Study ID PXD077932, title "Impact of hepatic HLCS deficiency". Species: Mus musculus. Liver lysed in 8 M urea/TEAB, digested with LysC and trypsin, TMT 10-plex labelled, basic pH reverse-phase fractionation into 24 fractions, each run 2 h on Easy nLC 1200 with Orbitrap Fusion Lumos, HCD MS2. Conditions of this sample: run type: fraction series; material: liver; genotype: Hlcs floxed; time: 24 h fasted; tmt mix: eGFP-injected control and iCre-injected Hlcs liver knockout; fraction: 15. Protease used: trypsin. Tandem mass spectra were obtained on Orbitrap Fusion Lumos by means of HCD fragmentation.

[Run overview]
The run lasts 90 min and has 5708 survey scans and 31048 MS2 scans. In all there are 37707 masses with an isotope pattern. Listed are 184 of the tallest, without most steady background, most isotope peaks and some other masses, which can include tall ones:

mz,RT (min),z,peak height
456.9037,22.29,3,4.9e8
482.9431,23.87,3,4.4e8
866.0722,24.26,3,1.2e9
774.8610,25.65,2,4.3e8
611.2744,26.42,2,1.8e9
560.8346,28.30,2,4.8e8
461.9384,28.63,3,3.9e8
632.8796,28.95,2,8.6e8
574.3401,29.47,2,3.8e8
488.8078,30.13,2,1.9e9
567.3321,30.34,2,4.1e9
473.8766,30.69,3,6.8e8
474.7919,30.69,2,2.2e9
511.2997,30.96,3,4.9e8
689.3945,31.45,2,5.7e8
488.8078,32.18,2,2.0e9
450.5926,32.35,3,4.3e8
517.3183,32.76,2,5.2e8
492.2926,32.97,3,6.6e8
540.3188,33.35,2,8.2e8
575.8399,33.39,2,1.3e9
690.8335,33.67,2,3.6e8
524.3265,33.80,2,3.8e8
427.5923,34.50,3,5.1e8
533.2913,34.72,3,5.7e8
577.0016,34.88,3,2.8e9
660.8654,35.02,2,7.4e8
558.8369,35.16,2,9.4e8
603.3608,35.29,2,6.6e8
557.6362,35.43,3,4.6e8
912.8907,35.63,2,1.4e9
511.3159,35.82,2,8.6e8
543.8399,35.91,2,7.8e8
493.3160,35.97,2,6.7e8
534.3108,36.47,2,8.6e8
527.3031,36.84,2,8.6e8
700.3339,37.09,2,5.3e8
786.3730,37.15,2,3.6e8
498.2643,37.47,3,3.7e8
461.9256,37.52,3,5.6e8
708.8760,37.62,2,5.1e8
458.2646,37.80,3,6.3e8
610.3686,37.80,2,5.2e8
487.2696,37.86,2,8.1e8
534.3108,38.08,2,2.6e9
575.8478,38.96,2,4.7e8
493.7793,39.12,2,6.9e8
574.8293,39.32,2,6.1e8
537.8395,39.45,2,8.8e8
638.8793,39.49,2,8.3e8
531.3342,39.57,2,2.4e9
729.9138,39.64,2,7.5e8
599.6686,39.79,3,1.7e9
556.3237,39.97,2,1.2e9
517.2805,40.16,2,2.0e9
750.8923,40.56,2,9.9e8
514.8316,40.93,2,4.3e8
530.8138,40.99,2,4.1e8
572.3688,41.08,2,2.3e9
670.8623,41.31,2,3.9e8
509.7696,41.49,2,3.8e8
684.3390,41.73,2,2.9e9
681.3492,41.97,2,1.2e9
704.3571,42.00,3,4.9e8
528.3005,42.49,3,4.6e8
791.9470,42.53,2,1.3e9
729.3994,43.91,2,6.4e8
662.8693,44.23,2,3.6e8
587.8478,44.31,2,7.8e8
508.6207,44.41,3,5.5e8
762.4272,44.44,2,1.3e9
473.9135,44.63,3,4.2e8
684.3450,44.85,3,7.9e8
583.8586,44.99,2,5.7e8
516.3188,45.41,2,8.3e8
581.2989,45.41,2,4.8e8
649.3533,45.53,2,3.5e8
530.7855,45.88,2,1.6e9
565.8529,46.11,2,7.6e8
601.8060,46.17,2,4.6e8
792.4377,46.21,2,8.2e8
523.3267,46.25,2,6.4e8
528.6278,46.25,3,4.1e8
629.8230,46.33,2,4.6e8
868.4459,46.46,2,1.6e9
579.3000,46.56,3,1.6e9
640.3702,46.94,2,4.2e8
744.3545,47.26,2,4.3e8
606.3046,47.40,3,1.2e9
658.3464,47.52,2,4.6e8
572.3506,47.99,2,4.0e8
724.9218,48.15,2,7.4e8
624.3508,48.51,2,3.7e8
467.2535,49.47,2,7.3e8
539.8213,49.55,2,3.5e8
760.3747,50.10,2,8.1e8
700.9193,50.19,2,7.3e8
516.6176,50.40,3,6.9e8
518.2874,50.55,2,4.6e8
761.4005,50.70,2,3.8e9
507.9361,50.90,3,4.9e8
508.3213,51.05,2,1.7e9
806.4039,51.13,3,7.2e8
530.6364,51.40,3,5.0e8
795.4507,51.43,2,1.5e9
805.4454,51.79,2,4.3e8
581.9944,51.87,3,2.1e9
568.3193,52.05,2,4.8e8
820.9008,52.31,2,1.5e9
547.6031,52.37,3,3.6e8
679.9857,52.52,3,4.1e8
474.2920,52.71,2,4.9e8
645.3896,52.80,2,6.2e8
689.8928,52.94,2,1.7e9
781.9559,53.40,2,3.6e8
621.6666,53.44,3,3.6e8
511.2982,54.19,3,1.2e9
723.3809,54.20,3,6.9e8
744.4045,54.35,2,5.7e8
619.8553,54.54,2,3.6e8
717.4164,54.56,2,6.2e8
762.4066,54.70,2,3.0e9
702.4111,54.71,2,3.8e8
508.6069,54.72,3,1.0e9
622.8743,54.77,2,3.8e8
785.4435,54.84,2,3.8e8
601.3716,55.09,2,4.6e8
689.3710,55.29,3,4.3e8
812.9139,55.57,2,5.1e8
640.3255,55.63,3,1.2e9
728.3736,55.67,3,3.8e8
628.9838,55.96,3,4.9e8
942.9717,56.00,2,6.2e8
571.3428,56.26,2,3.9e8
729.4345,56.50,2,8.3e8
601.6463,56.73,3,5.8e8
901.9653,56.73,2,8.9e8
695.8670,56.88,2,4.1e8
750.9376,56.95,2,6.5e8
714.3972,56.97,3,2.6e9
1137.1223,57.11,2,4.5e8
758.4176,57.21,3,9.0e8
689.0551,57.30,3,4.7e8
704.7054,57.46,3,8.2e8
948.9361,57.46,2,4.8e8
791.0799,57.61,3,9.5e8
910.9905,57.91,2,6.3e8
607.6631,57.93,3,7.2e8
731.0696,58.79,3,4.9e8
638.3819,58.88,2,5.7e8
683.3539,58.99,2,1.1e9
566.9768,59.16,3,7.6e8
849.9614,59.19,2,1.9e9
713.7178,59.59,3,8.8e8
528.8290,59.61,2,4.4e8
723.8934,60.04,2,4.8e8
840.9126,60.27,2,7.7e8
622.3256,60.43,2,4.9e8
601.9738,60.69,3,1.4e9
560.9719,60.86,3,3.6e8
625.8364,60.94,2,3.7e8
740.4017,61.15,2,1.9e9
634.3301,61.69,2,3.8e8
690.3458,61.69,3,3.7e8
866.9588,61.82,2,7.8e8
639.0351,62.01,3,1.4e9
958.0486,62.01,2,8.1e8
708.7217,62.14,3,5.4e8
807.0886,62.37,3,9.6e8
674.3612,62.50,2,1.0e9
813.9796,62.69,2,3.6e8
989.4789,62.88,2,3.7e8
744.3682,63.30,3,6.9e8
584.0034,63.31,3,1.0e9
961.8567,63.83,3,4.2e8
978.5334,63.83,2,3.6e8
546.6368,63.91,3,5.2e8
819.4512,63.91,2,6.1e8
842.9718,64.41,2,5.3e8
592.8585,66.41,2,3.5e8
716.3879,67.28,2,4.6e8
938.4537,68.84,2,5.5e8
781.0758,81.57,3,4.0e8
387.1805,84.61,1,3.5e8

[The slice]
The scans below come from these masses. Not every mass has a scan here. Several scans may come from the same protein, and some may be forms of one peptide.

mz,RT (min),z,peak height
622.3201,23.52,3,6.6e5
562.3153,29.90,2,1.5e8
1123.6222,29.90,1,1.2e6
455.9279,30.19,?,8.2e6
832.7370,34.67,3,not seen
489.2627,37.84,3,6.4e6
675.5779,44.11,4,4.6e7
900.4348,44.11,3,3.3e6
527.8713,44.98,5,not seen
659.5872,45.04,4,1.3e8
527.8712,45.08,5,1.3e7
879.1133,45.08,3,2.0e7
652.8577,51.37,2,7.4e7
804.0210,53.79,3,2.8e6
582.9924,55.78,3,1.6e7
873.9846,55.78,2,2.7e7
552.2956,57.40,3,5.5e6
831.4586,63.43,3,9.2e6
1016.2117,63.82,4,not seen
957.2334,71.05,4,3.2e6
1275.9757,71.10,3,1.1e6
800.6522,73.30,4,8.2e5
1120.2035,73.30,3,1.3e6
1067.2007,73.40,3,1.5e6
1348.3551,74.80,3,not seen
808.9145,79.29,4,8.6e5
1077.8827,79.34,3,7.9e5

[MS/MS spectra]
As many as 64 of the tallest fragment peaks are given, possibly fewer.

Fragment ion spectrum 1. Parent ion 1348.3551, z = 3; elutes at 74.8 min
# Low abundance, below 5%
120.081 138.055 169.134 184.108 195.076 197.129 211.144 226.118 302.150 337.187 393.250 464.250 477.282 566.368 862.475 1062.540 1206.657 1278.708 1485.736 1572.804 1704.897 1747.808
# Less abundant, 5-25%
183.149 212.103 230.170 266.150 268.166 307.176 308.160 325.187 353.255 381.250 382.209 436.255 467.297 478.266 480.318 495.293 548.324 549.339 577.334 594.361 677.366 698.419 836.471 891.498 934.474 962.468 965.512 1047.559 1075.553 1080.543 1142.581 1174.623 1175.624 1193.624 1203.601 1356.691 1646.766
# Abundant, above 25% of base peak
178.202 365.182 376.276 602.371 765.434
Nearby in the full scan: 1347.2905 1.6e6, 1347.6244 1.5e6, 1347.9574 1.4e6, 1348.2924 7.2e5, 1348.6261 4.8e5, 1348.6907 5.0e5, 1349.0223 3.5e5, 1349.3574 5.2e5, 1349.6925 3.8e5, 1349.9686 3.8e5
Sequences that fit:
1) NPLGLVPVLENSQGHLVTESVITC(cam)EYLDEAYPEK(tmt) (0.90)
From: Glutathione S-transferase omega-1 (Gsto1, O09131)
Fragment ions: 376.28 [y1 +K(tmt)], 602.37 [y3 +PE], 765.43 [y4 +Y], 836.47 [y5 +A], 965.51 [y6 +E], 1080.54 [y7 +D], 1193.62 [y8 +L], 1356.69 [y9 +Y], 1485.74 [y10 +E], 212.10 [b2 +NP], 325.19 [b3 +L], 382.21 [b4 +G], 495.29 [b5 +L], 594.36 [b6 +V], 1062.54 [y7-H2O], 1175.62 [y8-H2O], 195.08 [b2-NH3], 307.18 [b3-H2O], 308.16 [b3-NH3], 365.18 [b4-NH3], 477.28 [b5-H2O], 478.27 [b5-NH3], 577.33 [b6-NH3], 184.11 [a2], 467.30 [a5], 566.37 [a6], 169.13 [internal-VP-CO], 183.15 [internal-PL-CO], 197.13 [internal-VP], 211.14 [internal-PL], 268.17 [internal-PLG], 381.25 [internal-PLGL], 480.32 [internal-PLGLV], 230.17 [intact tag]

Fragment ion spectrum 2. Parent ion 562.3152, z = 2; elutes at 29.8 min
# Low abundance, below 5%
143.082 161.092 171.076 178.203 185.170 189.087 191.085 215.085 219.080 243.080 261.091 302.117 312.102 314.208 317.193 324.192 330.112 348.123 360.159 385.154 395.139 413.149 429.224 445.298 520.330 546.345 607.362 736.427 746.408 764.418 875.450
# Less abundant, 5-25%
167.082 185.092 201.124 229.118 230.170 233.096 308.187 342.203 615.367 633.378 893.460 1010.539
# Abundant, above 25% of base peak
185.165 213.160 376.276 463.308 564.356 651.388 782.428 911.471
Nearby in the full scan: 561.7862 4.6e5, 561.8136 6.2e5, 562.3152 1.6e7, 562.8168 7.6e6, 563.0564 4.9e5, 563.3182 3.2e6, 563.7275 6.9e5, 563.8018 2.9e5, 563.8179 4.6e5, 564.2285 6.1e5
Sequences that fit:
1) IVEMSTSK(tmt) (0.99)
From: Eukaryotic translation initiation factor 5A-1 (Eif5a, P63242) (or a close relative)
Fragment ions: 376.28 [y1 +K(tmt)], 463.31 [y2 +S], 564.36 [y3 +T], 651.39 [y4 +S], 782.43 [y5 +M], 911.47 [y6 +E], 1010.54 [y7 +V], 213.16 [b2 +IV], 342.20 [b3 +E], 445.30 [y2-H2O], 546.35 [y3-H2O], 633.38 [y4-H2O], 317.19 [y4-H2O++], 764.42 [y5-H2O], 893.46 [y6-H2O], 324.19 [b3-H2O], 185.17 [a2], 314.21 [a3], 161.09 [internal-ST-CO], 171.08 [internal-ST-H2O], 189.09 [internal-ST], 191.09 [internal-MS-CO], 201.12 [internal-VE-CO], 219.08 [internal-MS], 229.12 [internal-VE], 233.10 [internal-EM-CO], 243.08 [internal-EM-H2O], 261.09 [internal-EM], 330.11 [internal-EMS-H2O], 348.12 [internal-EMS], 360.16 [internal-VEM], 230.17 [intact tag]

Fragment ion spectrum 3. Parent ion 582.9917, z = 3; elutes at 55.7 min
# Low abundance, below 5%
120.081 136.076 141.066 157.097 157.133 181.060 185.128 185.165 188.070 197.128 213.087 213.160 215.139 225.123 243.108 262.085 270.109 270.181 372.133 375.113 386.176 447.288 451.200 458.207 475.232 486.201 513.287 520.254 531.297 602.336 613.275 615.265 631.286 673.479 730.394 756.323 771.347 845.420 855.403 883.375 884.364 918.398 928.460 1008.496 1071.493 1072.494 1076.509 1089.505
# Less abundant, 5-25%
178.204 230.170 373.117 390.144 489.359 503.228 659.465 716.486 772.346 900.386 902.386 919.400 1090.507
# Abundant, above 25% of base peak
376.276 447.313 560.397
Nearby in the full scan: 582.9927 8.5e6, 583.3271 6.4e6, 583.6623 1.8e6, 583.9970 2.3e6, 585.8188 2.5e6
Sequences that fit:
1) QNM(ox)LQGTEIGVLAK(tmt) (0.99)
From: GTP:AMP phosphotransferase AK3, mitochondrial (Ak3, Q9WTP7)
Fragment ions: 376.28 [y1 +K(tmt)], 447.31 [y2 +A], 560.40 [y3 +L], 659.47 [y4 +V], 716.49 [y5 +G], 243.11 [b2 +QN], 390.14 [b3 +M(ox)], 503.23 [b4 +L], 631.29 [b5 +Q], 918.40 [b8 +GTE], 372.13 [b3-H2O], 373.12 [b3-NH3], 486.20 [b4-NH3], 613.28 [b5-H2O], 771.35 [b7-H2O], 900.39 [b8-H2O], 475.23 [a4], 157.10 [internal-GV], 157.13 [internal-LA-CO], 185.13 [internal-LA], 185.17 [internal-VL-CO], 213.16 [internal-VL], 262.09 [internal-NM(ox)], 270.18 [internal-IGV], 230.17 [intact tag]

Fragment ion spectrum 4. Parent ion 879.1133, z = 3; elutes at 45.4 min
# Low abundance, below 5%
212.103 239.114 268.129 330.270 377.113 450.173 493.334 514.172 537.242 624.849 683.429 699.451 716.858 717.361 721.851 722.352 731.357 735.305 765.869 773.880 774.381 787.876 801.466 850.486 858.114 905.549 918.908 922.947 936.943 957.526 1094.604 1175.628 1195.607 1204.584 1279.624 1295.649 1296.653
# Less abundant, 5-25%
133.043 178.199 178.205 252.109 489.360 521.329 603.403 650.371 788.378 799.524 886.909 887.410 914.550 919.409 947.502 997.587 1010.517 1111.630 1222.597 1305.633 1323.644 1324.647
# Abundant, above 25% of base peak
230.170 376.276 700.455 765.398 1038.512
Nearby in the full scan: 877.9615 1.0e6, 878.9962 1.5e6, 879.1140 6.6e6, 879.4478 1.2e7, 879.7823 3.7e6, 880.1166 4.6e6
Sequences that fit:
1) K(tmt)YEDIC(cam)PSTHNM(ox)DVPNIK(tmt) (0.75)
2) (tmt)-KYEDIC(cam)PSTHNM(ox)DVPNIK(tmt) (0.25)
From: Eukaryotic translation initiation factor 5A-1 (Eif5a, P63242) (or a close relative)
Fragment ions, taking the likeliest candidate: 376.28 [y1 +K(tmt)], 489.36 [y2 +I], 603.40 [y3 +N], 700.46 [y4 +P], 799.52 [y5 +V], 914.55 [y6 +D], 1175.63 [y8 +NM(ox)], 521.33 [b2 +K(tmt)Y], 650.37 [b3 +E], 765.40 [b4 +D], 1038.51 [b6 +IC(cam)], 1222.60 [b8 +PS], 1323.64 [b9 +T], 787.88 [b11++ +HN], 918.91 [b13++ +M(ox)D], 683.43 [y4-NH3], 997.59 [y7-CH4SO], 1111.63 [y8-CH4SO], 1204.58 [b8-H2O], 1305.63 [b9-H2O], 721.85 [b10-H2O++], 330.27 [a1], 493.33 [a2], 1010.52 [a6], 1295.65 [a9], 212.10 [internal-PN], 239.11 [internal-TH], 252.11 [internal-HN], 377.11 [internal-NM(ox)D], 514.17 [internal-HNM(ox)D], 537.24 [internal-PSTHN], 133.04 [imm. C(cam)], 230.17 [intact tag], 722.35 [b10-H2O++ isotope], 919.41 [b13++ isotope], 1296.65 [a9 isotope], 1324.65 [b9 isotope]

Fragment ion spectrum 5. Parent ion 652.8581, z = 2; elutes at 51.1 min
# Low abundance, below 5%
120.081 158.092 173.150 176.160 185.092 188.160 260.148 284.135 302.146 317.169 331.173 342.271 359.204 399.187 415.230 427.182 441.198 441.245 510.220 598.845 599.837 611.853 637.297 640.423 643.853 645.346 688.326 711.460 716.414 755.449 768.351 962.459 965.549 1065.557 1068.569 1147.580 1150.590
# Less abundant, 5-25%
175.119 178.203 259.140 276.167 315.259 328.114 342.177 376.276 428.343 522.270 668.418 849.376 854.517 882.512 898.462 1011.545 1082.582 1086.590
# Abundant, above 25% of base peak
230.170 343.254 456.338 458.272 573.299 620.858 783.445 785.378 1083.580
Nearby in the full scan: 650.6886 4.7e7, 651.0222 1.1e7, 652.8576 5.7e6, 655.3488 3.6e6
Sequences that fit:
1) (tmt)-LIPDDVM(ox)TR (0.99)
From: GTP:AMP phosphotransferase AK3, mitochondrial (Ak3, Q9WTP7)
Fragment ions: 175.12 [y1 +R], 276.17 [y2 +T], 522.27 [y4 +VM(ox)], 637.30 [y5 +D], 849.38 [y7 +PD], 962.46 [y8 +I], 343.25 [b1 +(tmt)-L], 456.34 [b2 +I], 668.42 [b4 +PD], 783.45 [b5 +D], 882.51 [b6 +V], 158.09 [y1-NH3], 259.14 [y2-NH3], 359.20 [y3-CH4SO], 458.27 [y4-CH4SO], 573.30 [y5-CH4SO], 688.33 [y6-CH4SO], 785.38 [y7-CH4SO], 898.46 [y8-CH4SO], 965.55 [b7-CH4SO], 1011.55 [b7-H2O], 315.26 [a1], 428.34 [a2], 640.42 [a4], 755.45 [a5], 854.52 [a6], 620.86 [precursor-CH4SO++], 643.85 [precursor-H2O++], 328.11 [internal-PDD], 427.18 [internal-PDDV], 441.20 [internal-IPDD], 230.17 [intact tag]

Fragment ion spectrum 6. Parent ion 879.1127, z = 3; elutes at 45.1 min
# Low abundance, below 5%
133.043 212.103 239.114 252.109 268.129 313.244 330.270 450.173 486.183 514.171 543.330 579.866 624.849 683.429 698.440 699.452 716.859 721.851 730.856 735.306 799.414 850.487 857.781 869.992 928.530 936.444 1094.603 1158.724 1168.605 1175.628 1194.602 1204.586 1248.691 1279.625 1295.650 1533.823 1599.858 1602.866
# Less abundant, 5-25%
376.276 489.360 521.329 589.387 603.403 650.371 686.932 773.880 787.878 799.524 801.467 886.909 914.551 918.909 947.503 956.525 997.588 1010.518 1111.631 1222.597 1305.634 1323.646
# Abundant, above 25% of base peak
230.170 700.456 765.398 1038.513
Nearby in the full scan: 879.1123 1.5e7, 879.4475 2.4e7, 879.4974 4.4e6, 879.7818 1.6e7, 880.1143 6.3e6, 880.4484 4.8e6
Sequences that fit:
1) K(tmt)YEDIC(cam)PSTHNM(ox)DVPNIK(tmt) (0.75)
2) (tmt)-KYEDIC(cam)PSTHNM(ox)DVPNIK(tmt) (0.25)
From: Eukaryotic translation initiation factor 5A-1 (Eif5a, P63242) (or a close relative)
Fragment ions, taking the likeliest candidate: 376.28 [y1 +K(tmt)], 489.36 [y2 +I], 603.40 [y3 +N], 700.46 [y4 +P], 799.52 [y5 +V], 914.55 [y6 +D], 1175.63 [y8 +NM(ox)], 799.41 [y12++], 521.33 [b2 +K(tmt)Y], 650.37 [b3 +E], 765.40 [b4 +D], 1038.51 [b6 +IC(cam)], 1222.60 [b8 +PS], 1323.65 [b9 +T], 730.86 [b10++ +H], 787.88 [b11++ +N], 918.91 [b13++ +M(ox)D], 683.43 [y4-NH3], 997.59 [y7-CH4SO], 1111.63 [y8-CH4SO], 1248.69 [y9-CH4SO], 1533.82 [y12-CH4SO], 1204.59 [b8-H2O], 1305.63 [b9-H2O], 721.85 [b10-H2O++], 330.27 [a1], 1010.52 [a6], 1194.60 [a8], 1295.65 [a9], 857.78 [precursor-CH4SO+++], 212.10 [internal-PN], 239.11 [internal-TH], 252.11 [internal-HN], 514.17 [internal-HNM(ox)D], 133.04 [imm. C(cam)], 230.17 [intact tag]

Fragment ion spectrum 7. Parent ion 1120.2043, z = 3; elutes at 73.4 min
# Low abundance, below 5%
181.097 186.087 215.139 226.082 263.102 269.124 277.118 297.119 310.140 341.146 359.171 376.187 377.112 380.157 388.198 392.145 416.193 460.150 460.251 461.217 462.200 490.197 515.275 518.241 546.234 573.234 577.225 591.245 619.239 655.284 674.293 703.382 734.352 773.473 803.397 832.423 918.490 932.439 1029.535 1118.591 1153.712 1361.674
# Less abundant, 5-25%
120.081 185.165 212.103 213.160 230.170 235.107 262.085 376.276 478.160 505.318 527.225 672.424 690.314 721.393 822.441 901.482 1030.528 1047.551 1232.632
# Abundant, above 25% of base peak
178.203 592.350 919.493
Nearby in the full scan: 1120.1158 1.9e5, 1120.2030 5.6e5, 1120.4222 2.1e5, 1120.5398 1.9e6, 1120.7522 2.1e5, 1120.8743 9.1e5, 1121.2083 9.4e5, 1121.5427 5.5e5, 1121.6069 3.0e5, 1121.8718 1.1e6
Sequences that fit:
1) VLTC(cam)TDLEQGPNFFLDFENAQPTESEK(tmt) (0.99)
From: CYFIP-related Rac1 interactor B (Cyrib, Q921M7)
Fragment ions: 376.28 [y1 +K(tmt)], 505.32 [y2 +E], 592.35 [y3 +S], 721.39 [y4 +E], 822.44 [y5 +T], 919.49 [y6 +P], 460.25 [y6++], 1047.55 [y7 +Q], 1118.59 [y8 +A], 1232.63 [y9 +N], 1361.67 [y10 +E], 213.16 [b2 +VL], 690.31 [b6], 803.40 [b7 +L], 932.44 [b8 +E], 703.38 [y4-H2O], 901.48 [y6-H2O], 1029.54 [y7-H2O], 1030.53 [y7-NH3], 515.28 [y7-H2O++], 185.17 [a2], 186.09 [internal-QG], 212.10 [internal-PN], 215.14 [internal-LT], 235.11 [internal-DF-CO], 262.09 [internal-TC(cam)], 263.10 [internal-DF], 269.12 [internal-GPN], 277.12 [internal-FE], 359.17 [internal-PNF], 376.19 [internal-FLD], 377.11 [internal-C(cam)TD], 392.15 [internal-DFE], 416.19 [internal-GPNF], 462.20 [internal-FENA], 478.16 [internal-TC(cam)TD], 490.20 [internal-C(cam)TDL], 734.35 [internal-PNFFLD], 120.08 [imm. F], 230.17 [intact tag]

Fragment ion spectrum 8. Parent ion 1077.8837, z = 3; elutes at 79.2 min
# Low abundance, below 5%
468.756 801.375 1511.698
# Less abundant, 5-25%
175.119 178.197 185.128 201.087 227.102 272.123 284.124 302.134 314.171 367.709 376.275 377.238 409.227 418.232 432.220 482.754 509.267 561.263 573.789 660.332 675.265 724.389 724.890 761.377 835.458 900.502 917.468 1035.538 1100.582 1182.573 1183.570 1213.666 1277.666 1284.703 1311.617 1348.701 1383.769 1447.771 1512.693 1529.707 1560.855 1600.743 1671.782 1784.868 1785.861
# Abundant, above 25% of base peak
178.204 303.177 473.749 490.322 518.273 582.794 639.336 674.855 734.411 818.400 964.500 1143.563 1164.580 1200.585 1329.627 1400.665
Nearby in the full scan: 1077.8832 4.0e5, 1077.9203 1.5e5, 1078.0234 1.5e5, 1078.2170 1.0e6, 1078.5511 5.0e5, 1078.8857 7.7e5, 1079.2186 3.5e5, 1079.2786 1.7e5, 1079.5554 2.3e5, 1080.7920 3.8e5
Sequences that fit:
1) (tmt)-FLPM(ox)TEAELAVLAAEAEGPEVGTVEEQR (0.99)
From: Perilipin-5 (Plin5, Q8BVZ1)
Fragment ions: 175.12 [y1 +R], 303.18 [y2 +Q], 432.22 [y3 +E], 561.26 [y4 +E], 660.33 [y5 +V], 761.38 [y6 +T], 818.40 [y7 +G], 917.47 [y8 +V], 1143.56 [y10 +PE], 1200.59 [y11 +G], 1329.63 [y12 +E], 1400.67 [y13 +A], 1529.71 [y14 +E], 1600.74 [y15 +A], 1671.78 [y16 +A], 1784.87 [y17 +L], 377.24 [b1 +(tmt)-F], 490.32 [b2 +L], 734.41 [b4 +PM(ox)], 835.46 [b5 +T], 964.50 [b6 +E], 1035.54 [b7 +A], 1164.58 [b8 +E], 1277.67 [b9 +L], 1348.70 [b10 +A], 1447.77 [b11 +V], 1560.86 [b12 +L], 801.38 [y7-NH3], 1182.57 [y11-H2O], 1311.62 [y12-H2O], 1511.70 [y14-H2O], 1512.69 [y14-NH3], 900.50 [b6-CH4SO], 1100.58 [b8-CH4SO], 1213.67 [b9-CH4SO], 1284.70 [b10-CH4SO], 1383.77 [b11-CH4SO], 185.13 [internal-LA], 201.09 [internal-EA], 227.10 [internal-PE], 272.12 [internal-AAE], 284.12 [internal-EGP], 302.13 [internal-TEA], 314.17 [internal-AEL], 675.27 [internal-PM(ox)TEAE], 1183.57 [y11-H2O isotope], 1785.86 [y17 isotope]

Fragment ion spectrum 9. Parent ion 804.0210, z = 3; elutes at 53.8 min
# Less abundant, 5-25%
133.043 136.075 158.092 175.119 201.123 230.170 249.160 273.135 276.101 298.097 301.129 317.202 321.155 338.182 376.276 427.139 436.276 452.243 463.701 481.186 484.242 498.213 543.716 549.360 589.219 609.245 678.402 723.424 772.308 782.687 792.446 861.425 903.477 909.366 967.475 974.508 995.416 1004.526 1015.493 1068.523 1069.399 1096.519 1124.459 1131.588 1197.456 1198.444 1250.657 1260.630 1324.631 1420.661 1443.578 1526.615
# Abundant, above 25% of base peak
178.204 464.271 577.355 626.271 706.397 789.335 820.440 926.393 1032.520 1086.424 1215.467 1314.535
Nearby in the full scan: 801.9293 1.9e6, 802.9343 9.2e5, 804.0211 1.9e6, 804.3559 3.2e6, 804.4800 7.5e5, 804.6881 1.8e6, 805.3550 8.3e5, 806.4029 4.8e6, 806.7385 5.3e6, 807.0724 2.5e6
Sequences that fit:
1) (tmt)-SFLENM(ox)EVEC(cam)HYQC(cam)YR (0.99)
From: Cytochrome c oxidase assembly factor 7 (Coa7, Q921H9)
Fragment ions: 175.12 [y1 +R], 338.18 [y2 +Y], 498.21 [y3 +C(cam)], 626.27 [y4 +Q], 789.34 [y5 +Y], 926.39 [y6 +H], 463.70 [y6++], 1086.42 [y7 +C(cam)], 543.72 [y7++], 1215.47 [y8 +E], 1314.54 [y9 +V], 1443.58 [y10 +E], 317.20 [b1 +(tmt)-S], 464.27 [b2 +F], 577.36 [b3 +L], 706.40 [b4 +E], 820.44 [b5 +N], 967.48 [b6 +M(ox)], 1096.52 [b7 +E], 1324.63 [b9 +VE], 158.09 [y1-NH3], 321.16 [y2-NH3], 481.19 [y3-NH3], 609.25 [y4-NH3], 772.31 [y5-NH3], 909.37 [y6-NH3], 1069.40 [y7-NH3], 1197.46 [y8-H2O], 1198.44 [y8-NH3], 1526.62 [y11-CH4SO], 903.48 [b6-CH4SO], 1032.52 [b7-CH4SO], 1131.59 [b8-CH4SO], 1260.63 [b9-CH4SO], 1420.66 [b10-CH4SO], 436.28 [a2], 549.36 [a3], 678.40 [a4], 792.45 [a5], 1068.52 [a7], 782.69 [precursor-CH4SO+++], 273.14 [internal-HY-CO], 298.10 [internal-C(cam)H], 301.13 [internal-HY], 427.14 [internal-EC(cam)H], 589.22 [internal-C(cam)HYQ], 133.04 [imm. C(cam)], 136.08 [imm. Y], 230.17 [intact tag]

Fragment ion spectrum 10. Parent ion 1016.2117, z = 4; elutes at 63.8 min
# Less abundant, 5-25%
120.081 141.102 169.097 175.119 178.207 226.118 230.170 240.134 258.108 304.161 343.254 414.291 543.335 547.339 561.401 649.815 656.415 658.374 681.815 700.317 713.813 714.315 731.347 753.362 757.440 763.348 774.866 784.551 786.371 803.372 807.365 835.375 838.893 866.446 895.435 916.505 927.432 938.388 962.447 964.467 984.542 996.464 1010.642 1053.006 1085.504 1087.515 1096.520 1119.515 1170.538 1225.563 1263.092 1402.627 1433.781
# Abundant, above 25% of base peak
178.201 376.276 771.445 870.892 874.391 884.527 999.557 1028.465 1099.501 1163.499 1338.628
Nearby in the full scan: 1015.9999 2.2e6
Sequences that fit:
1) (tmt)-DASSYLM(diox)MEHVSGALSDLSFGEAPAAPQPSM(ox)SSEER (0.25)
2) (tmt)-DASSYLMM(diox)EHVSGALSDLSFGEAPAAPQPSM(ox)SSEER (0.15)
3) other (0.60)
From: Glycogenin-1 (Gyg1, Q9R062), if the peptide is right
Fragment ions, taking the likeliest candidate: 175.12 [y1 +R], 304.16 [y2 +E], 938.39 [y8], 1163.50 [y10 +PQ], 1402.63 [y13 +PAA], 1225.56 [y24++], 753.36 [b5], 866.45 [b6 +L], 713.81 [b10++], 763.35 [b11++ +V], 835.38 [b13++ +SG], 870.89 [b14++ +A], 927.43 [b15++ +L], 1028.47 [b17++ +SD], 874.39 [y8-CH4SO], 1099.50 [y10-CH4SO], 1170.54 [y11-CH4SO], 1338.63 [y13-CH4SO], 1119.52 [b19-H2O++], 240.13 [internal-APA], 258.11 [internal-GEA], 120.08 [imm. F], 230.17 [intact tag], 714.32 [b10++ isotope]

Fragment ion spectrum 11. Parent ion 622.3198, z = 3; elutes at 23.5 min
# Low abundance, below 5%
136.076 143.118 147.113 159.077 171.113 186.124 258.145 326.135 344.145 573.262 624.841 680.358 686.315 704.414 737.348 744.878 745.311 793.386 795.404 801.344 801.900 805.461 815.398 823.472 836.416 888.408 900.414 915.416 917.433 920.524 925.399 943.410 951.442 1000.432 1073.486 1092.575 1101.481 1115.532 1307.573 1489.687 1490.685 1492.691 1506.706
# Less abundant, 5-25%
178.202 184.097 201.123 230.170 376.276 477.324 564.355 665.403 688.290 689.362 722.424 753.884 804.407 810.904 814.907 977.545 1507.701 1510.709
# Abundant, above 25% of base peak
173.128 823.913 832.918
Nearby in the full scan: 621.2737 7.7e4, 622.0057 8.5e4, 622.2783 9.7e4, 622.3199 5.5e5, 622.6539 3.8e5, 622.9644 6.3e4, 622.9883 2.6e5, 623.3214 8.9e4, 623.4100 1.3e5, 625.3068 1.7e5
Sequences that fit:
1) (tmt)-M(ox)EP(ox)GPDGPAAPGPAAIR (0.35)
2) other (0.65)
From: Spermidine synthase (Srm, Q64674), if the peptide is right
Fragment ions: 823.47 [y9], 920.52 [y10 +P], 977.55 [y11 +G], 1092.58 [y12 +D], 680.36 [y15++ +P(ox)GP], 744.88 [y16++ +E], 888.41 [b6], 1506.71 [b14], 230.17 [intact tag], 1507.70 [b14 isotope]

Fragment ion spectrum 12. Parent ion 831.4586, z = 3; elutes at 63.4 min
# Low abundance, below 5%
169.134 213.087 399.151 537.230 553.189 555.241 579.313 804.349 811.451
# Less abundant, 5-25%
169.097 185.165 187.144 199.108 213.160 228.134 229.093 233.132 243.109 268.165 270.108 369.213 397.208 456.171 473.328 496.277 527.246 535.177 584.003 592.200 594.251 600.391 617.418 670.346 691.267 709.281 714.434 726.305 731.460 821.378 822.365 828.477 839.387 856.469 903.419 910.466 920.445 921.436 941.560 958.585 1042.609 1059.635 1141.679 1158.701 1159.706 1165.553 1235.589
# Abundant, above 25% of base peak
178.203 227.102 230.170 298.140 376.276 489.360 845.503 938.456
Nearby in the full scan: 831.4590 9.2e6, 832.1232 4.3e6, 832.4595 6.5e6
Sequences that fit:
1) VLNGPDGEGVPEAVVTLNNQIK(tmt) (0.99)
From: BOS complex subunit NOMO1 (Nomo1, Q6GQT9)
Fragment ions: 376.28 [y1 +K(tmt)], 489.36 [y2 +I], 617.42 [y3 +Q], 731.46 [y4 +N], 845.50 [y5 +N], 958.59 [y6 +L], 1059.64 [y7 +T], 1158.70 [y8 +V], 213.16 [b2 +VL], 839.39 [b9], 938.46 [b10 +V], 1235.59 [b13 +PEA], 600.39 [y3-NH3], 714.43 [y4-NH3], 828.48 [y5-NH3], 941.56 [y6-NH3], 1042.61 [y7-NH3], 1141.68 [y8-NH3], 821.38 [b9-H2O], 822.37 [b9-NH3], 920.45 [b10-H2O], 921.44 [b10-NH3], 185.17 [a2], 910.47 [a10], 199.11 [internal-PE-CO], 213.09 [internal-PD], 227.10 [internal-PE], 228.13 [internal-LN], 229.09 [internal-NN], 243.11 [internal-NQ], 270.11 [internal-GPD], 298.14 [internal-PEA], 397.21 [internal-VPEA], 399.15 [internal-PDGE], 456.17 [internal-PDGEG], 496.28 [internal-PEAVV], 555.24 [internal-PDGEGV], 230.17 [intact tag], 1159.71 [y8 isotope]

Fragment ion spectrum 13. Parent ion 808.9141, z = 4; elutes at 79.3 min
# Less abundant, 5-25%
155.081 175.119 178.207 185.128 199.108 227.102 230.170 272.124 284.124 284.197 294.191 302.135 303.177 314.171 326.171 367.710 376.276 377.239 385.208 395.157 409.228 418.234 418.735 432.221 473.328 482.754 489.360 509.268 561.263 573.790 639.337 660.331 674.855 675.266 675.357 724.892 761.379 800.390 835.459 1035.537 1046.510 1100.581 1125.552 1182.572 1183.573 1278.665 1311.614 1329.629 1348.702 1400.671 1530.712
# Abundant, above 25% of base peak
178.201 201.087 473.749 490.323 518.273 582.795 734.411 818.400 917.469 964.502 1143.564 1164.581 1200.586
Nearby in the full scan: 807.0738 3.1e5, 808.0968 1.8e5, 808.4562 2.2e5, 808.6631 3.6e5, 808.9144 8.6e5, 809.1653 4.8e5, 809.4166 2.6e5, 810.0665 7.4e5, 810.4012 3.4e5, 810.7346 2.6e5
Sequences that fit:
1) (tmt)-FLPM(ox)TEAELAVLAAEAEGPEVGTVEEQR picked at isotope +1 (0.95)
From: Perilipin-5 (Plin5, Q8BVZ1)
Fragment ions: 175.12 [y1 +R], 303.18 [y2 +Q], 432.22 [y3 +E], 561.26 [y4 +E], 660.33 [y5 +V], 761.38 [y6 +T], 818.40 [y7 +G], 917.47 [y8 +V], 1046.51 [y9 +E], 1143.56 [y10 +P], 1200.59 [y11 +G], 1329.63 [y12 +E], 1400.67 [y13 +A], 377.24 [b1 +(tmt)-F], 490.32 [b2 +L], 734.41 [b4 +PM(ox)], 835.46 [b5 +T], 964.50 [b6 +E], 1035.54 [b7 +A], 1164.58 [b8 +E], 1348.70 [b10 +LA], 800.39 [y7-H2O], 1125.55 [y10-H2O], 1182.57 [y11-H2O], 1311.61 [y12-H2O], 1100.58 [b8-CH4SO], 155.08 [internal-GP], 185.13 [internal-LA], 199.11 [internal-PE-CO], 201.09 [internal-EA], 227.10 [internal-PE], 272.12 [internal-AAE], 284.12 [internal-EGP], 284.20 [internal-LAV], 302.14 [internal-TEA], 314.17 [internal-AEL], 326.17 [internal-PEV], 385.21 [internal-AELA], 675.27 [internal-PM(ox)TEAE], 230.17 [intact tag], 1183.57 [y11-H2O isotope]

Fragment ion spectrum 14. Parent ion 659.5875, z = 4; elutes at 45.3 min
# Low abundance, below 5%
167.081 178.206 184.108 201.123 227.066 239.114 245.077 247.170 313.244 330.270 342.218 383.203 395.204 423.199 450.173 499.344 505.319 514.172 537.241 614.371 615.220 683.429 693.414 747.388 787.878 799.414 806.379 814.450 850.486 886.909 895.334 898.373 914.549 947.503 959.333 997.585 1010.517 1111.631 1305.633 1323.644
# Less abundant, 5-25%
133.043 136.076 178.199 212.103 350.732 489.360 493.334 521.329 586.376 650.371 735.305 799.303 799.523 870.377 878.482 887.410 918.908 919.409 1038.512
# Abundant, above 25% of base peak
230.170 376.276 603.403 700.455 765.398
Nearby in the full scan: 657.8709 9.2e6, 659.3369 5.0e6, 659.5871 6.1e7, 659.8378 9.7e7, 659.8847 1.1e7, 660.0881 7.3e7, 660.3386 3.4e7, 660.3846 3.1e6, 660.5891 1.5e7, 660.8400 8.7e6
Sequences that fit:
1) K(tmt)YEDIC(cam)PSTHNM(ox)DVPNIK(tmt) (0.85)
2) (tmt)-KYEDIC(cam)PSTHNM(ox)DVPNIK(tmt) (0.15)
From: Eukaryotic translation initiation factor 5A-1 (Eif5a, P63242) (or a close relative)
Fragment ions, taking the likeliest candidate: 376.28 [y1 +K(tmt)], 489.36 [y2 +I], 603.40 [y3 +N], 700.46 [y4 +P], 350.73 [y4++], 799.52 [y5 +V], 914.55 [y6 +D], 799.41 [y12++], 521.33 [b2 +K(tmt)Y], 650.37 [b3 +E], 765.40 [b4 +D], 383.20 [b4++], 878.48 [b5 +I], 1038.51 [b6 +C(cam)], 1323.64 [b9 +PST], 787.88 [b11++ +HN], 918.91 [b13++ +M(ox)D], 586.38 [y3-NH3], 683.43 [y4-NH3], 342.22 [y4-NH3++], 997.59 [y7-CH4SO], 1111.63 [y8-CH4SO], 747.39 [b4-H2O], 1305.63 [b9-H2O], 330.27 [a1], 493.33 [a2], 850.49 [a5], 1010.52 [a6], 184.11 [internal-PN-CO], 212.10 [internal-PN], 227.07 [internal-ED-H2O], 239.11 [internal-TH], 245.08 [internal-ED], 423.20 [internal-PSTH], 514.17 [internal-HNM(ox)D], 537.24 [internal-PSTHN], 133.04 [imm. C(cam)], 136.08 [imm. Y], 230.17 [intact tag], 919.41 [b13++ isotope]

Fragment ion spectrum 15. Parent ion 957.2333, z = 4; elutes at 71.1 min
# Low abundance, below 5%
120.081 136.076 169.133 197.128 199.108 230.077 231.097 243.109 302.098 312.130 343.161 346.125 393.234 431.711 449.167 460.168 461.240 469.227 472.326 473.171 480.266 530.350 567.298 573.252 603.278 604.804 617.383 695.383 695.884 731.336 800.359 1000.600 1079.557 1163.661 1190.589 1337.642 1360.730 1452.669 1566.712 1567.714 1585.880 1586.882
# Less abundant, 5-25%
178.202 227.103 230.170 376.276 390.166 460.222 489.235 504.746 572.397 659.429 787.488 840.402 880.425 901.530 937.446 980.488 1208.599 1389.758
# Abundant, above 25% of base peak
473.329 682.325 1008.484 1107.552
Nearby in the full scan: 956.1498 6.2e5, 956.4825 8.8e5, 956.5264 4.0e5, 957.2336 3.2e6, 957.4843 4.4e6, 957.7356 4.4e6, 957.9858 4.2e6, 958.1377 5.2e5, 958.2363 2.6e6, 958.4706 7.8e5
Sequences that fit:
1) (tmt)-YSSDPTGAVTEDNIDDAFLPVPEYVNQSVPK(tmt) (0.99)
From: Epidermal growth factor receptor (Egfr, Q01279)
Fragment ions: 376.28 [y1 +K(tmt)], 473.33 [y2 +P], 572.40 [y3 +V], 659.43 [y4 +S], 787.49 [y5 +Q], 901.53 [y6 +N], 1000.60 [y7 +V], 1163.66 [y8 +Y], 1389.76 [y10 +PE], 695.38 [y10++], 1585.88 [y12 +PV], 393.23 [b1 +(tmt)-Y], 480.27 [b2 +S], 567.30 [b3 +S], 682.33 [b4 +D], 880.43 [b6 +PT], 937.45 [b7 +G], 1008.48 [b8 +A], 1107.55 [b9 +V], 1208.60 [b10 +T], 1337.64 [b11 +E], 1452.67 [b12 +D], 1566.71 [b13 +N], 1190.59 [b10-H2O], 980.49 [a8], 1079.56 [a9], 169.13 [internal-PV-CO], 197.13 [internal-PV], 199.11 [internal-PT], 227.10 [internal-PE], 230.08 [internal-DN], 231.10 [internal-TE], 243.11 [internal-NQ], 302.10 [internal-DDA], 343.16 [internal-DNI], 346.13 [internal-TED], 390.17 [internal-PEY], 449.17 [internal-DDAF], 460.17 [internal-TEDN], 489.24 [internal-VPEY], 603.28 [internal-PEYVN], 731.34 [internal-PEYVNQ], 120.08 [imm. F], 136.08 [imm. Y], 230.17 [intact tag], 695.88 [y10++ isotope], 1567.71 [b13 isotope], 1586.88 [y12 isotope]

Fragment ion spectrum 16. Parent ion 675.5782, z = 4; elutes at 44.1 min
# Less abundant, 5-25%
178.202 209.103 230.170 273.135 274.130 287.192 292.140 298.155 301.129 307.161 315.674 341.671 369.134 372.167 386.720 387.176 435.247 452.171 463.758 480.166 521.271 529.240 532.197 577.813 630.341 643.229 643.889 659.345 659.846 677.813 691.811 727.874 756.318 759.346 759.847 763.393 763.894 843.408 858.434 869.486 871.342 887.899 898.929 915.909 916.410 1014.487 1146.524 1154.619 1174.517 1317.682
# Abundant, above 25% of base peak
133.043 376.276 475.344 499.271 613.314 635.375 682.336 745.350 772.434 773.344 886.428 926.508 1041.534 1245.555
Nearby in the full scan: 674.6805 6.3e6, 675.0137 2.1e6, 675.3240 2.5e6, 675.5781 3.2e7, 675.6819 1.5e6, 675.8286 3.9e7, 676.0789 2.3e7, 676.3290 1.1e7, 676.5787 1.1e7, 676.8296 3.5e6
Sequences that fit:
1) (tmt)-GPDNC(cam)IQC(cam)AHYIDGPHC(cam)VK(tmt) (0.99)
From: Epidermal growth factor receptor (Egfr, Q01279)
Fragment ions: 376.28 [y1 +K(tmt)], 475.34 [y2 +V], 635.38 [y3 +C(cam)], 772.43 [y4 +H], 386.72 [y4++], 869.49 [y5 +P], 435.25 [y5++], 926.51 [y6 +G], 463.76 [y6++], 1041.53 [y7 +D], 521.27 [y7++], 1154.62 [y8 +I], 577.81 [y8++], 1317.68 [y9 +Y], 659.35 [y9++], 727.87 [y10++ +H], 763.39 [y11++ +A], 843.41 [y12++ +C(cam)], 287.19 [b1 +(tmt)-G], 499.27 [b3 +PD], 613.31 [b4 +N], 773.34 [b5 +C(cam)], 886.43 [b6 +I], 1014.49 [b7 +Q], 1174.52 [b8 +C(cam)], 1245.56 [b9 +A], 691.81 [b10++ +H], 915.91 [b14++], 898.93 [y13-NH3++], 756.32 [b5-NH3], 745.35 [a5], 858.43 [a6], 1146.52 [a8], 209.10 [internal-AH], 273.14 [internal-HY-CO], 292.14 [internal-GPH], 301.13 [internal-HY], 369.13 [internal-C(cam)AH], 372.17 [internal-AHY], 452.17 [internal-GPHC(cam)], 529.24 [internal-HYID], 532.20 [internal-C(cam)AHY], 133.04 [imm. C(cam)], 230.17 [intact tag], 659.85 [y9++ isotope], 763.89 [y11++ isotope], 916.41 [b14++ isotope]

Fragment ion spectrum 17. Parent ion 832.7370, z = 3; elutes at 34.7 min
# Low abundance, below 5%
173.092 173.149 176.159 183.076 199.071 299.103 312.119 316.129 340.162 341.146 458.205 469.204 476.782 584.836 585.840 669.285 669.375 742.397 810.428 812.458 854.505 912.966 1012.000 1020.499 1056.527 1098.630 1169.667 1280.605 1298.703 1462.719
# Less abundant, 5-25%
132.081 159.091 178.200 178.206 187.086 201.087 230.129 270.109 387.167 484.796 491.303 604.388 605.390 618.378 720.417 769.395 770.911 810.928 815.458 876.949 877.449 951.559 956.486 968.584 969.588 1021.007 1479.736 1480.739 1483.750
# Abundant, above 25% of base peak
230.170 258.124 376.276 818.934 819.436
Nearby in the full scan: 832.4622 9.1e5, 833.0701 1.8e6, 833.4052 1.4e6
Sequences that fit:
1) AWEAESADPGGQEAEPPRGQGK(tmt) (0.90)
From: Perilipin-5 (Plin5, Q8BVZ1)
Fragment ions: 376.28 [y1 +K(tmt)], 618.38 [y4 +GQG], 968.58 [y7 +PPR], 484.80 [y7++], 584.84 [y9++ +AE], 818.93 [y14++], 258.12 [b2 +AW], 387.17 [b3 +E], 458.21 [b4 +A], 854.51 [y6-NH3], 951.56 [y7-NH3], 810.43 [y14-NH3++], 230.13 [a2], 270.11 [internal-DPG], 340.16 [internal-PGGQ], 341.15 [internal-ADPG], 469.20 [internal-PGGQE], 159.09 [imm. W], 230.17 [intact tag], 810.93 [y14-NH3++ isotope], 969.59 [y7 isotope]

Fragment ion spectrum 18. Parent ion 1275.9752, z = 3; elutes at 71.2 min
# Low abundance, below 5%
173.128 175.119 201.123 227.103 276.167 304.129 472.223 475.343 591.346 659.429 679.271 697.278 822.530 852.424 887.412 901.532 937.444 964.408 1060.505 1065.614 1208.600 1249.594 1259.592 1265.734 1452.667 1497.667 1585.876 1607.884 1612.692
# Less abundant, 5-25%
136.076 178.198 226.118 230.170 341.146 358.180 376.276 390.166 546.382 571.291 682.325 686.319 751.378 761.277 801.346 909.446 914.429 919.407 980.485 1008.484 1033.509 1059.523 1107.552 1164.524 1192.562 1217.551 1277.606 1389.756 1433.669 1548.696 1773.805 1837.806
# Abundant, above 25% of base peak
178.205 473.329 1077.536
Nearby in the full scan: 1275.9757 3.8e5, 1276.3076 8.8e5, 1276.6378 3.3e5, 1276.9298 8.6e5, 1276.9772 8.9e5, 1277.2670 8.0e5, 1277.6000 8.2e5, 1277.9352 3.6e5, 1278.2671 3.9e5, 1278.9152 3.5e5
The same neutral mass as scan 15, in a different charge state and at about the same time. Shared peaks include scan 15's b10, b12, y1, y2, y4, y6, y10 and y12.
Sequences that fit:
1) (tmt)-YSSDPTGAVTEDNIDDAFLPVPEYVNQSVPK(tmt) (0.90)
From: Epidermal growth factor receptor (Egfr, Q01279)
Fragment ions: 376.28 [y1 +K(tmt)], 473.33 [y2 +P], 659.43 [y4 +SV], 901.53 [y6 +NQ], 1389.76 [y10], 1585.88 [y12 +PV], 682.33 [b4], 937.44 [b7 +PTG], 1008.48 [b8 +A], 1107.55 [b9 +V], 1208.60 [b10 +T], 1452.67 [b12 +ED], 1548.70 [b13-H2O], 909.45 [a7], 980.49 [a8], 390.17 [internal-PEY], 136.08 [imm. Y], 230.17 [intact tag]

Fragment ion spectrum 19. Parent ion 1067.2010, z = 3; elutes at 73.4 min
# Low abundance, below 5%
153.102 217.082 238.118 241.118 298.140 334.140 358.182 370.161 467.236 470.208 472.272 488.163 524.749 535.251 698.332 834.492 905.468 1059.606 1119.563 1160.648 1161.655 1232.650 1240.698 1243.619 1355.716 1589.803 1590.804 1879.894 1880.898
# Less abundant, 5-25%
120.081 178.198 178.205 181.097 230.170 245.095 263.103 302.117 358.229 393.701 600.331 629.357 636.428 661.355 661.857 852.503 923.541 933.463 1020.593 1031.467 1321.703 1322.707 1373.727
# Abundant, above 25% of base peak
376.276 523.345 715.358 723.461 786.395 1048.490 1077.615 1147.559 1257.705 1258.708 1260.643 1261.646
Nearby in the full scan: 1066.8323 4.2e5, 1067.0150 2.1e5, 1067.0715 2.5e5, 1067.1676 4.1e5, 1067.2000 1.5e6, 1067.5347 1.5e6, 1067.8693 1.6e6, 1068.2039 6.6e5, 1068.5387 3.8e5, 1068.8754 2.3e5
Sequences that fit:
1) (tmt)-QNQDAFDVIITDSSDPM(ox)GPAESLFK(tmt) (0.99)
From: Spermidine synthase (Srm, Q64674)
Fragment ions: 376.28 [y1 +K(tmt)], 523.35 [y2 +F], 636.43 [y3 +L], 723.46 [y4 +S], 852.50 [y5 +E], 923.54 [y6 +A], 1020.59 [y7 +P], 1077.62 [y8 +G], 1321.70 [y10 +PM(ox)], 661.36 [y10++], 358.23 [b1 +(tmt)-Q], 472.27 [b2 +N], 600.33 [b3 +Q], 715.36 [b4 +D], 786.40 [b5 +A], 933.46 [b6 +F], 1048.49 [b7 +D], 1147.56 [b8 +V], 1260.64 [b9 +I], 1373.73 [b10 +I], 1589.80 [b12 +TD], 834.49 [y5-H2O], 1059.61 [y8-H2O], 1160.65 [y9-CH4SO], 1257.71 [y10-CH4SO], 629.36 [y10-CH4SO++], 698.33 [b4-NH3], 1031.47 [b7-NH3], 1243.62 [b9-NH3], 1355.72 [b10-H2O], 905.47 [a6], 1119.56 [a8], 1232.65 [a9], 217.08 [internal-TD], 245.10 [internal-PM(ox)], 263.10 [internal-FD], 298.14 [internal-PAE], 302.12 [internal-PM(ox)G], 334.14 [internal-DAF], 470.21 [internal-PM(ox)GPA], 120.08 [imm. F], 230.17 [intact tag], 661.86 [y10++ isotope], 1258.71 [y10-CH4SO isotope], 1261.65 [b9 isotope], 1322.71 [y10 isotope], 1590.80 [b12 isotope]

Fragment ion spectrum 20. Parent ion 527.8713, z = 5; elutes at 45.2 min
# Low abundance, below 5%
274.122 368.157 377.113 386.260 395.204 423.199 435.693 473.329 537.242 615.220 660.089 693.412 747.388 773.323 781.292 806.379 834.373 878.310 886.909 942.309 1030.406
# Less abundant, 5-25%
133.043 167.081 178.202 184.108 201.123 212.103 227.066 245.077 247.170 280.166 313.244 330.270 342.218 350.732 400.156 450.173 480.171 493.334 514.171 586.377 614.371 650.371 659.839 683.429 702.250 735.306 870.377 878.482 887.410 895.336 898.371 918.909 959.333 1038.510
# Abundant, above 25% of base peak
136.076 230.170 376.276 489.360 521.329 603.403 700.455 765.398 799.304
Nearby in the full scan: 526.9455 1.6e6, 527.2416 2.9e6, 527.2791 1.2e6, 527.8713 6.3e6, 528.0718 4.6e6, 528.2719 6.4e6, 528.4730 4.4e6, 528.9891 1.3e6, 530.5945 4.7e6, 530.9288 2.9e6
The same neutral mass as scan 14, in a different charge state and at about the same time. Recurring here: that scan's b5, b6, b13++, y1, y2, y3, y4 and y4++.
Sequences that fit:
1) K(tmt)YEDIC(cam)PSTHNM(ox)DVPNIK(tmt) (0.90)
From: Eukaryotic translation initiation factor 5A-1 (Eif5a, P63242) (or a close relative)
Fragment ions: 376.28 [y1 +K(tmt)], 489.36 [y2 +I], 603.40 [y3 +N], 700.46 [y4 +P], 350.73 [y4++], 521.33 [b2 +K(tmt)Y], 650.37 [b3 +E], 765.40 [b4 +D], 878.48 [b5 +I], 1038.51 [b6 +C(cam)], 918.91 [b13++], 586.38 [y3-NH3], 683.43 [y4-NH3], 342.22 [y4-NH3++], 747.39 [b4-H2O], 330.27 [a1], 493.33 [a2], 184.11 [internal-PN-CO], 212.10 [internal-PN], 227.07 [internal-ED-H2O], 245.08 [internal-ED], 274.12 [internal-IC(cam)], 377.11 [internal-NM(ox)D], 423.20 [internal-PSTH], 514.17 [internal-HNM(ox)D], 537.24 [internal-PSTHN], 133.04 [imm. C(cam)], 136.08 [imm. Y], 230.17 [intact tag]

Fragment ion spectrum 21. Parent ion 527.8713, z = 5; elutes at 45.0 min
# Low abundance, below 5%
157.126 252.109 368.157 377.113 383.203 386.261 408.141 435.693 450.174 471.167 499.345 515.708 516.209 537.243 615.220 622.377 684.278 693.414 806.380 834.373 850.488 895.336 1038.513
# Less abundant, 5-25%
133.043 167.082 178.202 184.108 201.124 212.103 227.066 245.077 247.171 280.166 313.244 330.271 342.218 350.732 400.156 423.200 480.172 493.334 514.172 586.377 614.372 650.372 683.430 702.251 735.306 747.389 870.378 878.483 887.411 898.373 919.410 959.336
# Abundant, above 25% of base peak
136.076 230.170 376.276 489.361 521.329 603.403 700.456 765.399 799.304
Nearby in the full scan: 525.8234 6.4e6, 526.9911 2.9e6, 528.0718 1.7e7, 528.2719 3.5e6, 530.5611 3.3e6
The same precursor as scan 20 and at about the same time. Shared peaks include scan 20's b4, b5, b6, y1, y2, y3, y4 and y4++.
Sequences that fit:
1) K(tmt)YEDIC(cam)PSTHNM(ox)DVPNIK(tmt) (0.90)
From: Eukaryotic translation initiation factor 5A-1 (Eif5a, P63242) (or a close relative)
Fragment ions: 376.28 [y1 +K(tmt)], 489.36 [y2 +I], 603.40 [y3 +N], 700.46 [y4 +P], 350.73 [y4++], 521.33 [b2 +K(tmt)Y], 650.37 [b3 +E], 765.40 [b4 +D], 383.20 [b4++], 878.48 [b5 +I], 1038.51 [b6 +C(cam)], 586.38 [y3-NH3], 683.43 [y4-NH3], 342.22 [y4-NH3++], 747.39 [b4-H2O], 330.27 [a1], 493.33 [a2], 622.38 [a3], 850.49 [a5], 184.11 [internal-PN-CO], 212.10 [internal-PN], 227.07 [internal-ED-H2O], 245.08 [internal-ED], 252.11 [internal-HN], 377.11 [internal-NM(ox)D], 408.14 [internal-YED], 423.20 [internal-PSTH], 514.17 [internal-HNM(ox)D], 537.24 [internal-PSTHN], 684.28 [internal-PSTHNM(ox)], 133.04 [imm. C(cam)], 136.08 [imm. Y], 230.17 [intact tag]

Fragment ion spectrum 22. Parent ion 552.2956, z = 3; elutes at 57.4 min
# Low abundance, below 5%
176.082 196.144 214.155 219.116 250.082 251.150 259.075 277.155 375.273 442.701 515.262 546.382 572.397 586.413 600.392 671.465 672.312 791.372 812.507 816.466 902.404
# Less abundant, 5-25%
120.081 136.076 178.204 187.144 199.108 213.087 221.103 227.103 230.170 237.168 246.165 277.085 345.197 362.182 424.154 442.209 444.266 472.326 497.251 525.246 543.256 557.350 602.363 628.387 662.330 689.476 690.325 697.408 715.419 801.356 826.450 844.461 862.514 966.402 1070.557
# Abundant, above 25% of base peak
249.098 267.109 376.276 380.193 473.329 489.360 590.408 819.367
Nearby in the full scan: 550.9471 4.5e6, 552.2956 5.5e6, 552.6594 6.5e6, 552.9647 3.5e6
Sequences that fit:
1) EHLYFEM(ox)VTIK(tmt) (0.99)
From: BOS complex subunit NOMO1 (Nomo1, Q6GQT9)
Fragment ions: 376.28 [y1 +K(tmt)], 489.36 [y2 +I], 590.41 [y3 +T], 689.48 [y4 +V], 267.11 [b2 +EH], 380.19 [b3 +L], 543.26 [b4 +Y], 690.33 [b5 +F], 819.37 [b6 +E], 966.40 [b7 +M(ox)], 572.40 [y3-H2O], 671.47 [y4-H2O], 249.10 [b2-H2O], 362.18 [b3-H2O], 525.25 [b4-H2O], 672.31 [b5-H2O], 801.36 [b6-H2O], 902.40 [b7-CH4SO], 515.26 [a4], 662.33 [a5], 791.37 [a6], 251.15 [internal-HL], 259.08 [internal-EM(ox)-H2O], 277.09 [internal-EM(ox)], 277.16 [internal-LY], 424.15 [internal-FEM(ox)], 120.08 [imm. F], 136.08 [imm. Y], 230.17 [intact tag]

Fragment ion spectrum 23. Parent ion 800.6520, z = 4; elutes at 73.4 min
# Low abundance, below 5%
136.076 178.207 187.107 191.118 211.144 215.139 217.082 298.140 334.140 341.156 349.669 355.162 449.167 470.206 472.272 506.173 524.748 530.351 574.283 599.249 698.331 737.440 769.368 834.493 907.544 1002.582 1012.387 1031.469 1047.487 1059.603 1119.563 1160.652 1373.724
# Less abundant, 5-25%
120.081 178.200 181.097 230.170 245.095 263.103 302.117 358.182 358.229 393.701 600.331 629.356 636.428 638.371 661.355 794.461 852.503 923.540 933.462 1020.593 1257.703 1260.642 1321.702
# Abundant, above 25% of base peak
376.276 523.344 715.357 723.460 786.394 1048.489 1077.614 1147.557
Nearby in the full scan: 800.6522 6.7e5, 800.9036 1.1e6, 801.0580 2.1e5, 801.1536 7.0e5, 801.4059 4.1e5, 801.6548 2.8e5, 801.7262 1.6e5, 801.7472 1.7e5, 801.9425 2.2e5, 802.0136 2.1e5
The same neutral mass as scan 19, in a different charge state and at about the same time. Shared peaks include that scan's y3, y4, y5, y6, y7, y8, y10 and y10++.
Sequences that fit:
1) (tmt)-QNQDAFDVIITDSSDPM(ox)GPAESLFK(tmt) (0.99)
From: Spermidine synthase (Srm, Q64674)
Fragment ions: 376.28 [y1 +K(tmt)], 523.34 [y2 +F], 636.43 [y3 +L], 723.46 [y4 +S], 852.50 [y5 +E], 923.54 [y6 +A], 1020.59 [y7 +P], 1077.61 [y8 +G], 1321.70 [y10 +PM(ox)], 661.36 [y10++], 358.23 [b1 +(tmt)-Q], 472.27 [b2 +N], 600.33 [b3 +Q], 715.36 [b4 +D], 786.39 [b5 +A], 933.46 [b6 +F], 1048.49 [b7 +D], 1147.56 [b8 +V], 1260.64 [b9 +I], 1373.72 [b10 +I], 834.49 [y5-H2O], 1002.58 [y7-H2O], 1059.60 [y8-H2O], 1160.65 [y9-CH4SO], 1257.70 [y10-CH4SO], 629.36 [y10-CH4SO++], 698.33 [b4-NH3], 769.37 [b5-NH3], 1031.47 [b7-NH3], 1119.56 [a8], 215.14 [internal-IT], 217.08 [internal-TD], 245.10 [internal-PM(ox)], 263.10 [internal-FD], 298.14 [internal-PAE], 302.12 [internal-PM(ox)G], 334.14 [internal-DAF], 355.16 [internal-GPAE], 449.17 [internal-DAFD], 470.21 [internal-PM(ox)GPA], 599.25 [internal-PM(ox)GPAE], 120.08 [imm. F], 230.17 [intact tag]

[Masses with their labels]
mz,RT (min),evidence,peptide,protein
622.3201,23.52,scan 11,(tmt)-M(ox)EP(ox)GPDGPAAPGPAAIR (only a guess),"Srm, if the peptide is right"
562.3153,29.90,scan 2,IVEMSTSK(tmt),Eif5a (or a close relative)
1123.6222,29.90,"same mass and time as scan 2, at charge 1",IVEMSTSK(tmt),Eif5a (or a close relative)
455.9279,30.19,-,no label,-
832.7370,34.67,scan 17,AWEAESADPGGQEAEPPRGQGK(tmt),Plin5
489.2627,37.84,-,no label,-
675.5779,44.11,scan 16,(tmt)-GPDNC(cam)IQC(cam)AHYIDGPHC(cam)VK(tmt),Egfr
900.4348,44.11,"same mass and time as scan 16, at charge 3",(tmt)-GPDNC(cam)IQC(cam)AHYIDGPHC(cam)VK(tmt),Egfr
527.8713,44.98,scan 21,K(tmt)YEDIC(cam)PSTHNM(ox)DVPNIK(tmt),Eif5a (or a close relative)
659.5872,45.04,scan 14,K(tmt)YEDIC(cam)PSTHNM(ox)DVPNIK(tmt) (site uncertain),Eif5a (or a close relative)
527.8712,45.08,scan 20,K(tmt)YEDIC(cam)PSTHNM(ox)DVPNIK(tmt),Eif5a (or a close relative)
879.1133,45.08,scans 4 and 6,K(tmt)YEDIC(cam)PSTHNM(ox)DVPNIK(tmt) (site uncertain),Eif5a (or a close relative)
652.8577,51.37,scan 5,(tmt)-LIPDDVM(ox)TR,Ak3
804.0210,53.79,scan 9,(tmt)-SFLENM(ox)EVEC(cam)HYQC(cam)YR,Coa7
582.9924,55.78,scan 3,QNM(ox)LQGTEIGVLAK(tmt),Ak3
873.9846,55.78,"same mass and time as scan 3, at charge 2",QNM(ox)LQGTEIGVLAK(tmt),Ak3
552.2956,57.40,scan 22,EHLYFEM(ox)VTIK(tmt),Nomo1
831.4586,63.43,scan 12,VLNGPDGEGVPEAVVTLNNQIK(tmt),Nomo1
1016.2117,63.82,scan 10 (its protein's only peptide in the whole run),(tmt)-DASSYLM(diox)MEHVSGALSDLSFGEAPAAPQPSM(ox)SSEER (only a guess),"Gyg1, if the peptide is right (rests on one peptide)"
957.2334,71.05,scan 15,(tmt)-YSSDPTGAVTEDNIDDAFLPVPEYVNQSVPK(tmt),Egfr
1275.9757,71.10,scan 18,(tmt)-YSSDPTGAVTEDNIDDAFLPVPEYVNQSVPK(tmt),Egfr
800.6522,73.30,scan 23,(tmt)-QNQDAFDVIITDSSDPM(ox)GPAESLFK(tmt),Srm
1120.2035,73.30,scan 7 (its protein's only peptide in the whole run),VLTC(cam)TDLEQGPNFFLDFENAQPTESEK(tmt),Cyrib (rests on one peptide)
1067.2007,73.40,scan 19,(tmt)-QNQDAFDVIITDSSDPM(ox)GPAESLFK(tmt),Srm
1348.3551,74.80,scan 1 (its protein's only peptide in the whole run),NPLGLVPVLENSQGHLVTESVITC(cam)EYLDEAYPEK(tmt),Gsto1 (rests on one peptide)
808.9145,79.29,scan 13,(tmt)-FLPM(ox)TEAELAVLAAEAEGPEVGTVEEQR picked at isotope +1,Plin5
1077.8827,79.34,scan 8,(tmt)-FLPM(ox)TEAELAVLAAEAEGPEVGTVEEQR,Plin5

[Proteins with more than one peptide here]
- Scans 2, 4, 6, 14, 20 and 21: 2 peptides of Eukaryotic translation initiation factor 5A-1 (Eif5a, P63242). These scans cover residues 40-47 and 68-85 of its 154 residues. Each could also come from a close relative.
- Scans 3 and 5: 2 peptides of GTP:AMP phosphotransferase AK3, mitochondrial (Ak3, Q9WTP7). These scans cover residues 44-57 and 65-73 of its 227 residues.
- Scans 8, 13 and 17: 2 peptides of Perilipin-5 (Plin5, Q8BVZ1). These scans cover residues 180-207 and 433-454 of its 463 residues.
- Scans 12 and 22: 2 peptides of BOS complex subunit NOMO1 (Nomo1, Q6GQT9). These scans cover residues 327-348 and 374-384 of its 1214 residues.
- Scans 15, 16 and 18: 2 peptides of Epidermal growth factor receptor (Egfr, Q01279). These scans cover residues 575-593 and 1069-1099 of its 1210 residues.